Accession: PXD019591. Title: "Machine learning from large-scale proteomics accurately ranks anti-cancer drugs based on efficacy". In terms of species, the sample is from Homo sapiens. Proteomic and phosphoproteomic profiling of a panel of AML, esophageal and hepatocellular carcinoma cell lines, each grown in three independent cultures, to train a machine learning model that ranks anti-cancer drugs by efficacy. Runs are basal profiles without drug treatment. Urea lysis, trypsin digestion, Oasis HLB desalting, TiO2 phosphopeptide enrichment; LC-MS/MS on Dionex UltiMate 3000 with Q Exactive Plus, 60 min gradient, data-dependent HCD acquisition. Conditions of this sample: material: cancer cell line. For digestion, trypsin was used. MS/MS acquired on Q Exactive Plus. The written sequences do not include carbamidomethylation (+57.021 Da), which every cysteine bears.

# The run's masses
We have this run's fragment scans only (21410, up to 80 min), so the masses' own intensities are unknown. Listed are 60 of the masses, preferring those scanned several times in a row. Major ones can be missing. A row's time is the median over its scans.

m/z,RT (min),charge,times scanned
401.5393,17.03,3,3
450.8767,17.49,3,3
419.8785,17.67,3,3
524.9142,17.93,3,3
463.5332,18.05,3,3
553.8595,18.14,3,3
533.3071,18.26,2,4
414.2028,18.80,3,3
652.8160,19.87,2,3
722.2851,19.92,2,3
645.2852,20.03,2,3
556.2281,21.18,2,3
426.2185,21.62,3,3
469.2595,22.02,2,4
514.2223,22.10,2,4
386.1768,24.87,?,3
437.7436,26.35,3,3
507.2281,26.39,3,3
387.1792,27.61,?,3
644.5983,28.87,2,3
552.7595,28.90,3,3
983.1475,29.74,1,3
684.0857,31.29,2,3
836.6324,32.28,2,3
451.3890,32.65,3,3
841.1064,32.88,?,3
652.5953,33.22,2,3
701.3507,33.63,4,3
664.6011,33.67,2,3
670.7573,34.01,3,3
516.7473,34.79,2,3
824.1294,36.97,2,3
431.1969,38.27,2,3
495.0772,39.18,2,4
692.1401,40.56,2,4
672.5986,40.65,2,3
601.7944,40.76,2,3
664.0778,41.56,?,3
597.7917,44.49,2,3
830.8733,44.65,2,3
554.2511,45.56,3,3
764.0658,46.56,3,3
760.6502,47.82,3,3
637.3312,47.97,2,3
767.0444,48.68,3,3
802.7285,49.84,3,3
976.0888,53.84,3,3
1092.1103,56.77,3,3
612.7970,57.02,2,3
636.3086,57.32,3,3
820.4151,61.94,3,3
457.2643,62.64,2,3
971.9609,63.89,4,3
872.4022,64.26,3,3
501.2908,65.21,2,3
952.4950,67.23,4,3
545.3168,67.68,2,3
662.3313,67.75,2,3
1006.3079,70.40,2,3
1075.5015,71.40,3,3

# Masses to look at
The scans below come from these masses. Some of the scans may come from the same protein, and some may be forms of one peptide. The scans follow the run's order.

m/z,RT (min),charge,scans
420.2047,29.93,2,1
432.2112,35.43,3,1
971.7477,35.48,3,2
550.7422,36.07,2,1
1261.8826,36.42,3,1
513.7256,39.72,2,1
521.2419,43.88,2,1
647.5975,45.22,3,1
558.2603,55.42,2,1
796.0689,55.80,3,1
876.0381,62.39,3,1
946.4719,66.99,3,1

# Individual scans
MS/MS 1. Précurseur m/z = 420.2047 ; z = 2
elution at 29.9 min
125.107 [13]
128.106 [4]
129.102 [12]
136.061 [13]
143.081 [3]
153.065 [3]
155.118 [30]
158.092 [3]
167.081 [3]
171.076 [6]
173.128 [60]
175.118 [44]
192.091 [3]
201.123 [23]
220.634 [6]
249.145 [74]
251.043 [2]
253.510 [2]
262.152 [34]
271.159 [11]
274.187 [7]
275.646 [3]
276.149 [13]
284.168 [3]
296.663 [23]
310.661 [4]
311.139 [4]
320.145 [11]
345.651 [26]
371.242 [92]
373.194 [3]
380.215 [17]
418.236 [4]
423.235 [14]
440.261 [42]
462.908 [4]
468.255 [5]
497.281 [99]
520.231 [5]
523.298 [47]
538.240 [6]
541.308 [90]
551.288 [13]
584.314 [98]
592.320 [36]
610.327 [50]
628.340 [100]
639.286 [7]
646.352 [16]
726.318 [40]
Explained peaks:
175.118 y1+ +R
274.187 y2+ +V
371.242 y3+ +P
538.240 y4+ +S(ph)
639.286 y5+ +T
320.145 y5++
726.318 y6+ +S
201.123 b2+ +LS
158.092 y1-NH3+
440.261 y4-H3PO4+
520.231 y4-H2O+
220.634 y4-H3PO4++
541.308 y5-H3PO4+
271.159 y5-H3PO4++
311.139 y5-H2O++
628.340 y6-H3PO4+
173.128 a2+
Proposed peptides:
  LSTS(ph)PVR: high
Protein: Band 4.1-like protein 3 (EPB41L3, Q9Y2J2)

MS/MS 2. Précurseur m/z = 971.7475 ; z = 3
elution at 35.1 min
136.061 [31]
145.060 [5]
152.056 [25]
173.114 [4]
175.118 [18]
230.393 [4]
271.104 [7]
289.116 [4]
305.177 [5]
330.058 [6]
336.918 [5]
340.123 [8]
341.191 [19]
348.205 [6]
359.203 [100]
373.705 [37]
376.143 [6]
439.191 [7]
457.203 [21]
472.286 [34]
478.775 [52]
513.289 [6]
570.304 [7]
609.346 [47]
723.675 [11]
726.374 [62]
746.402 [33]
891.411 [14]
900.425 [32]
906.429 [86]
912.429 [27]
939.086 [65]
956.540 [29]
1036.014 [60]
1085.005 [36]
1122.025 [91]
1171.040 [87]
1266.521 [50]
Explained peaks:
175.118 y1+ +R
359.203 y3+ +PS
472.286 y4+ +I
609.346 y5+ +H
305.177 y5++
746.402 y6+ +H
373.705 y6++
956.540 y8+ +PI
478.775 y8++
900.425 y15++
145.060 b2+ +SG
289.116 b4+ +SG
376.143 b5+ +S
341.191 y3-H2O+
513.289 y9-H2O++
570.304 y10-H2O++
726.374 y13-H2O++
891.411 y15-H2O++
1085.005 y19-H3PO4++
1171.040 y21-H3PO4++
271.104 b4-H2O+
457.203 b6-H2O+
939.086 precursor-H3PO4+++
348.205 internal PIH
Proposed peptides:
  SGSGSVGN(deam)GS(ph)SRY(ph)SPSQNSPIHHIPSR: low
  SGSGSVGNGSSRYS(ph)PSQNS(ph)PIHHIPSR with an M+1 precursor: very low
Protein: Bcl-2-associated transcription factor 1 (BCLAF1, Q9NYF8), if the peptide is right

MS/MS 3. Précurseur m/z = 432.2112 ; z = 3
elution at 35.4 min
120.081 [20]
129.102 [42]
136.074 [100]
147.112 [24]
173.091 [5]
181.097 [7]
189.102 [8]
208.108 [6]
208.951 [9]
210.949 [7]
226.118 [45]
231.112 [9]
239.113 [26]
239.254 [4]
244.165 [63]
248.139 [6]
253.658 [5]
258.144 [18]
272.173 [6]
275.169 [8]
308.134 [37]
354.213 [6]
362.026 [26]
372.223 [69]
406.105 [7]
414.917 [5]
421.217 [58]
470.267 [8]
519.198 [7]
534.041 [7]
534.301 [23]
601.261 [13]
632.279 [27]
Explained peaks:
147.112 y1+ +K
275.169 y2+ +Q
372.223 y3+ +P
239.113 b2+ +TH
406.105 b3+ +S(ph)
519.198 b4+ +L
632.279 b5+ +L
129.102 y1-H2O+
258.144 y2-NH3+
354.213 y3-H2O+
308.134 b3-H3PO4+
421.217 b4-H3PO4+
534.301 b5-H3PO4+
226.118 internal QP
136.074 Imm-Y
Proposed peptides:
  THS(ph)LLYQPQK: fairly high
Protein: Adhesion G protein-coupled receptor L2 (ADGRL2, O95490)

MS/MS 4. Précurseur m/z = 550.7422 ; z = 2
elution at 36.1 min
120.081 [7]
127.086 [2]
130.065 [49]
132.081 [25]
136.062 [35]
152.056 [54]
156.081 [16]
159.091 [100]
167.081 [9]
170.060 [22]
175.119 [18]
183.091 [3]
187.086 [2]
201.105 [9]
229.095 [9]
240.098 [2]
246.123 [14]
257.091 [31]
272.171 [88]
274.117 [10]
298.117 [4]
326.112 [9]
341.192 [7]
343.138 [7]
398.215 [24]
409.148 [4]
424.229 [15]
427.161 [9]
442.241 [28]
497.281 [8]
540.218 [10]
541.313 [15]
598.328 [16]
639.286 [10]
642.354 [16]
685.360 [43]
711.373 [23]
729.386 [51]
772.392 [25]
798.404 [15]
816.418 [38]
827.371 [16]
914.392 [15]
Explained peaks:
175.119 y1+ +R
272.171 y2+ +P
540.218 y4+ +TS(ph)
639.286 y5+ +V
827.371 y7+ +ST
914.392 y8+ +S
274.117 b2+ +WS
341.192 y3-H3PO4+
442.241 y4-H3PO4+
541.313 y5-H3PO4+
642.354 y6-H3PO4+
729.386 y7-H3PO4+
816.418 y8-H3PO4+
343.138 b3-H2O+
246.123 a2+
159.091 Imm-W
Proposed peptides:
  WSSTVTS(ph)PR: high
Protein: Serine/threonine-protein kinase VRK3 (VRK3, Q8IV63)

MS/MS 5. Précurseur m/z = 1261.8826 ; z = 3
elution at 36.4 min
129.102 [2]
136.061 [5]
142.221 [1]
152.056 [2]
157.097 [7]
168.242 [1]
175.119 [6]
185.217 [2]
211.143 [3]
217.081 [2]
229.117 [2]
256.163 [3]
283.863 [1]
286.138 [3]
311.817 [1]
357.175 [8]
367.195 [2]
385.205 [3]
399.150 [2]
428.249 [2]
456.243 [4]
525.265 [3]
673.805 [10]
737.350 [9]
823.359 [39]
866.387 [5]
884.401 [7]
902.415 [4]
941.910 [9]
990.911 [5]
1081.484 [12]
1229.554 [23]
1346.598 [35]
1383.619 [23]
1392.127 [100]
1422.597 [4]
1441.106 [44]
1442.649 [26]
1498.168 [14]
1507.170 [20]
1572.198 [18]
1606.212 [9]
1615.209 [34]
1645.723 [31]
Explained peaks:
175.119 y1+ +R
737.350 y6+
866.387 y7+ +E
1081.484 y9+ +SQ
1346.598 y11+ +HQ
673.805 y11++
1645.723 y14+ +PSD
823.359 y14++
990.911 y17++ +PGT(ph)
157.097 b2+ +VG
256.163 b3+ +V
385.205 b4+ +E
456.243 b5+ +A
902.415 b9+
941.910 y17-H3PO4++
1229.554 y23-H3PO4++
1572.198 y29-H3PO4++
367.195 b4-H2O+
525.265 b6-H2O+
884.401 b9-H2O+
129.102 a2+
428.249 a5+
217.081 internal SE
229.117 internal VE
286.138 internal GVE
357.175 internal GVEA
Proposed peptides:
  VGVEASEETPQTSSSSARPGT(ph)PSDHQSQEASQFER: medium
Protein: GRB10-interacting GYF protein 2 (GIGYF2, Q6Y7W6), if the peptide is right

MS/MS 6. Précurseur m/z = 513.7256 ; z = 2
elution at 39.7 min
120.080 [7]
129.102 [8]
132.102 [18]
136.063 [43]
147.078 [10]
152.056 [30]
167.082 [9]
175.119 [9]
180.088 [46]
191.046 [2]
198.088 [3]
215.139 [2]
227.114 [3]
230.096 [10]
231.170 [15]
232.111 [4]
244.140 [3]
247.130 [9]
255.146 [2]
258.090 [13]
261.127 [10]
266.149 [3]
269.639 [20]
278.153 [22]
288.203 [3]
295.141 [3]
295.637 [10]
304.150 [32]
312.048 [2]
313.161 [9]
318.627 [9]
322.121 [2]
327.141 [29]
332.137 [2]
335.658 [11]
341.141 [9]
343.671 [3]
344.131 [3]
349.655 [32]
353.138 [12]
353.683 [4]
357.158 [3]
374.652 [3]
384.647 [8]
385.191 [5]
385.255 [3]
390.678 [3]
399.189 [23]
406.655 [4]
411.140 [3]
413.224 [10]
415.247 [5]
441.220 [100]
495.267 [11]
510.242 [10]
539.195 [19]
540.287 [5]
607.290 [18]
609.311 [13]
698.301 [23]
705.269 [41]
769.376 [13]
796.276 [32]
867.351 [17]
Explained peaks:
132.102 y1+ +L
231.170 y2+ +V
244.140 b2+ +SR
411.140 b3+ +S(ph)
539.195 b4+ +Q
318.627 b5++ +P
796.276 b6+ +C
227.114 b2-NH3+
313.161 b3-H3PO4+
441.220 b4-H3PO4+
269.639 b5-H3PO4++
698.301 b6-H3PO4+
349.655 b6-H3PO4++
399.189 b7-H3PO4++
357.158 internal PCV
Proposed peptides:
  SRS(ph)QPCVL: fairly high
Protein: Protein FAM53B (FAM53B, Q14153)

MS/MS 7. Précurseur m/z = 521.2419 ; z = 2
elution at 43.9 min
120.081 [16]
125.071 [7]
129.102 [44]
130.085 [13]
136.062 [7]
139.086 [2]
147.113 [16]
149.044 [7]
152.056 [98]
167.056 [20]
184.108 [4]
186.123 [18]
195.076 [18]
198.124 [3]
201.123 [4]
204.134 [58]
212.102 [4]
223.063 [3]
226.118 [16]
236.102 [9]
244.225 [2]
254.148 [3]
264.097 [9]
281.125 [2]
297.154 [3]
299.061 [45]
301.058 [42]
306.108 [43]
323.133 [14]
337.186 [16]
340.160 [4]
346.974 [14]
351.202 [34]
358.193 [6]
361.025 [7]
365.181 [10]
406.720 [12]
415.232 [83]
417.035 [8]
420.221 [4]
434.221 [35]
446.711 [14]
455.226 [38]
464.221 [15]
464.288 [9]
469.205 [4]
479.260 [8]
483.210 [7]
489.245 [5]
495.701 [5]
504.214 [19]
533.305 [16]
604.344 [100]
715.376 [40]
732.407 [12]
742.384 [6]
Explained peaks:
147.113 y1+ +K
204.134 y2+ +G
351.202 y3+ +F
464.288 y4+ +L
464.221 y8++
212.102 b2+ +NP
340.160 b3+ +Q
129.102 y1-H2O+
130.085 y1-NH3+
186.123 y2-H2O+
533.305 y5-H3PO4+
604.344 y6-H3PO4+
732.407 y7-H3PO4+
415.232 y8-H3PO4++
195.076 b2-NH3+
323.133 b3-NH3+
184.108 a2+
297.154 internal PQA
120.081 Imm-F
Proposed peptides:
  NPQAS(ph)LFGK: high
Protein: Non-receptor tyrosine-protein kinase TYK2 (TYK2, P29597)

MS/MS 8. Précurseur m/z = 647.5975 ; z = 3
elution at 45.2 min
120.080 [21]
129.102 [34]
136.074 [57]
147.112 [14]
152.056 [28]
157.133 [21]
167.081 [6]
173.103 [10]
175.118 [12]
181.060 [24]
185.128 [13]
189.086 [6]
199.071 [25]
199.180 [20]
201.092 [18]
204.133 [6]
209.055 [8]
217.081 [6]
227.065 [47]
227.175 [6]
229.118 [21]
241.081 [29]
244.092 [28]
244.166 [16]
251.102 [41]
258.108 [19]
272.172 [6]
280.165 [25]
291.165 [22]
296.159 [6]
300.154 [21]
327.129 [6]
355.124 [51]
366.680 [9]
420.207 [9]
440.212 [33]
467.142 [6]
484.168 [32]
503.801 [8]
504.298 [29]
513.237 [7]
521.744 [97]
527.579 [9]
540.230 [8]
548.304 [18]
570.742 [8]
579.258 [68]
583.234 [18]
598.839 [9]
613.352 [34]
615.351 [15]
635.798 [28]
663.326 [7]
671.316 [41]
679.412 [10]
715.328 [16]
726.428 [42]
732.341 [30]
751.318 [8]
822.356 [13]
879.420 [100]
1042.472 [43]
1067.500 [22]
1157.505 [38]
Explained peaks:
147.112 y1+ +K
204.133 y2+ +G
291.165 y3+ +S
420.207 y4+ +E
548.304 y5+ +K
663.326 y6+ +D
129.102 y1-H2O+
366.680 y7-H3PO4++
879.420 y8-H3PO4+
440.212 y8-H3PO4++
1042.472 y9-H3PO4+
521.744 y9-H3PO4++
1157.505 y10-H3PO4+
579.258 y10-H3PO4++
635.798 y11-H3PO4++
671.316 y12-H3PO4++
227.065 b2-H2O+
355.124 b3-H2O+
484.168 b4-H2O+
217.081 a2+
157.133 internal AL-CO
185.128 internal AL
229.118 internal LD
244.092 internal DQ
258.108 internal QE
300.154 internal ALD
120.080 Imm-F
136.074 Imm-Y
Proposed peptides:
  EDQEALDYFS(ph)DKESGK: high
Protein: Bcl-2-associated transcription factor 1 (BCLAF1, Q9NYF8)

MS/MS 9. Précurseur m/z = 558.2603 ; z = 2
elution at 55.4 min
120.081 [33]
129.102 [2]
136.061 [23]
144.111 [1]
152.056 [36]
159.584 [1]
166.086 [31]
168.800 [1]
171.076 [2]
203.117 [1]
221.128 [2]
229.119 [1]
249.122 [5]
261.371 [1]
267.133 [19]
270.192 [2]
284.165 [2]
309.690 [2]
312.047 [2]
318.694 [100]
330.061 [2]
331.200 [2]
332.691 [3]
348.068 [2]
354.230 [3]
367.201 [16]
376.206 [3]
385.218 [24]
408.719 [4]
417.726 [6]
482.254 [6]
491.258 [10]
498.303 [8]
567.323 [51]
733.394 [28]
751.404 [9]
Explained peaks:
166.086 y1+ +F
267.133 y2+ +T
270.192 b2+ +RI
385.218 b3+ +D
498.303 b4+ +I
249.122 y2-H2O+
567.323 b5-H3PO4+
284.165 b5-H3PO4++
332.691 b6-H3PO4++
751.404 b7-H3PO4+
376.206 b7-H3PO4++
229.119 internal ID
120.081 Imm-F
Proposed peptides:
  RIDIS(ph)PSTF: high
Protein: Thyroid hormone receptor-associated protein 3 (THRAP3, Q9Y2W1)

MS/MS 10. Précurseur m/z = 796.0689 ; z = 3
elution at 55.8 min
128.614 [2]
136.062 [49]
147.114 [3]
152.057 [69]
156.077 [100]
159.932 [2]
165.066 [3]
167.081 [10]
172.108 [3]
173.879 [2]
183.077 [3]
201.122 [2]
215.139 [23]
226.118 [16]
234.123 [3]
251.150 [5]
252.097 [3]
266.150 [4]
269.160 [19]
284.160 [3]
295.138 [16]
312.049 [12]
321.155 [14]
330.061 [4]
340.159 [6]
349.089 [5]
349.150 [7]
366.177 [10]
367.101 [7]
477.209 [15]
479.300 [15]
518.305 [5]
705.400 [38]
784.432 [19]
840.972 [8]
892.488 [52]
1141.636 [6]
Explained peaks:
156.077 y1+ +H
269.160 y2+ +L
479.300 y4+ +PL
892.488 y8+
705.400 y13++
784.432 y15++ +GT
840.972 y16++ +L
367.101 b3+ +QAS(ph)
251.150 y2-H2O+
183.077 b2-NH3+
349.089 b3-H2O+
366.177 b4-H3PO4+
172.108 a2+
226.118 internal PQ
340.159 internal PQN
518.305 internal PGLLH
Proposed peptides:
  QAS(ph)PQNLGTPGLLHPQTSPLLH: fairly high
Protein: Multifunctional protein CAD (CAD, P27708)

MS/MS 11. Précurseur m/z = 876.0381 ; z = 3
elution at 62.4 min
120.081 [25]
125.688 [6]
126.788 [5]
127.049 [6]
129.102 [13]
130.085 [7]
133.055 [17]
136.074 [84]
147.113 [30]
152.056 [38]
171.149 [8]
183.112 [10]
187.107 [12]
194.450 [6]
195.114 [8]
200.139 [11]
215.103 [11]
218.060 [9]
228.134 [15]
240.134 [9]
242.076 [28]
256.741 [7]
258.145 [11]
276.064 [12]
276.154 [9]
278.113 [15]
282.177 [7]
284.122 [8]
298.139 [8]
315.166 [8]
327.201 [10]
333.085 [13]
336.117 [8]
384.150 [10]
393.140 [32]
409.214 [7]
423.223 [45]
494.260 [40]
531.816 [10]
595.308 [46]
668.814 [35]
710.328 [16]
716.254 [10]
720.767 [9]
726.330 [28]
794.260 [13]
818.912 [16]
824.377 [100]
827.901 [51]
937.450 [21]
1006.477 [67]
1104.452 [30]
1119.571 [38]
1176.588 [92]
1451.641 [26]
Explained peaks:
147.113 y1+ +K
276.154 y2+ +E
423.223 y3+ +F
494.260 y4+ +A
595.308 y5+ +T
710.328 y6+ +D
824.377 y7+ +N
937.450 y8+ +L
1104.452 y9+ +S(ph)
336.117 b3+ +GDY
129.102 y1-H2O+
130.085 y1-NH3+
258.145 y2-H2O+
1006.477 y9-H3PO4+
1119.571 y10-H3PO4+
1176.588 y11-H3PO4+
668.814 y12-H3PO4++
1451.641 y13-H3PO4+
726.330 y13-H3PO4++
187.107 internal SV
200.139 internal VQ-CO
215.103 internal VD
218.060 internal CG
228.134 internal VQ
276.064 internal DC
278.113 internal YN
315.166 internal SVQ
327.201 internal VQV
333.085 internal DCG
393.140 internal DYN
120.081 Imm-F
136.074 Imm-Y
Proposed peptides:
  GDYNDSVQVVDCGLS(ph)LNDTAFEK: high
Protein: Adhesion G protein-coupled receptor L2 (ADGRL2, O95490)

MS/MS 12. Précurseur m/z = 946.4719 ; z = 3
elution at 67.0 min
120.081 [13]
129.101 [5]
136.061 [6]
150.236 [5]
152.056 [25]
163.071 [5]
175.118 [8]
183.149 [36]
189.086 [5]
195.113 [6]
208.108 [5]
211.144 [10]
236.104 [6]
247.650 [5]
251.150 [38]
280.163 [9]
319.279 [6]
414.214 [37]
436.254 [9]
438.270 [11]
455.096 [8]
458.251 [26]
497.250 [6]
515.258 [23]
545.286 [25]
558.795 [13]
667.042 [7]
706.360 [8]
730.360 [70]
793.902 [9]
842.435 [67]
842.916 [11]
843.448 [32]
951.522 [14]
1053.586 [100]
Explained peaks:
175.118 y1+ +R
458.251 y3+ +PW
545.286 y4+ +S
730.360 y6+ +GQ
843.448 y7+ +L
1053.586 y9+ +PL
251.150 b2+ +LH
414.214 b3+ +Y
515.258 b4+ +T
497.250 b4-H2O+
558.795 b10-H3PO4++
183.149 internal PL-CO
195.113 internal PP
211.144 internal PL
436.254 internal PPLQ
Proposed peptides:
  LHYTPPLQS(ph)PIIDNDPLLGQSPWR: fairly high
Protein: Protein lin-9 homolog (LIN9, Q5TKA1)

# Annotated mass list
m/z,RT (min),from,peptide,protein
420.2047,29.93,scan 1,LSTS(ph)PVR,EPB41L3
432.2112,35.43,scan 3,THS(ph)LLYQPQK,ADGRL2
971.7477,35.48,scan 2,SGSGSVGN(deam)GS(ph)SRY(ph)SPSQNSPIHHIPSR (only a guess),"BCLAF1, if the peptide is right"
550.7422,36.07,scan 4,WSSTVTS(ph)PR,VRK3
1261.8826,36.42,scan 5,VGVEASEETPQTSSSSARPGT(ph)PSDHQSQEASQFER (uncertain),"GIGYF2, if the peptide is right"
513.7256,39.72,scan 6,SRS(ph)QPCVL,FAM53B
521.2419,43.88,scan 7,NPQAS(ph)LFGK,TYK2
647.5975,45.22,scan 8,EDQEALDYFS(ph)DKESGK,BCLAF1
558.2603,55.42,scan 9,RIDIS(ph)PSTF,THRAP3
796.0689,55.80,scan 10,QAS(ph)PQNLGTPGLLHPQTSPLLH,CAD
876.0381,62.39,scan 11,GDYNDSVQVVDCGLS(ph)LNDTAFEK,ADGRL2
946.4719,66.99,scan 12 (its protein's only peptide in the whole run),LHYTPPLQS(ph)PIIDNDPLLGQSPWR,LIN9 (rests on one peptide)

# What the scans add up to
- Scans 3 and 11: 2 peptides of Adhesion G protein-coupled receptor L2 (ADGRL2, O95490). These scans cover residues 1239-1261 and 1332-1341 of its 1459 residues.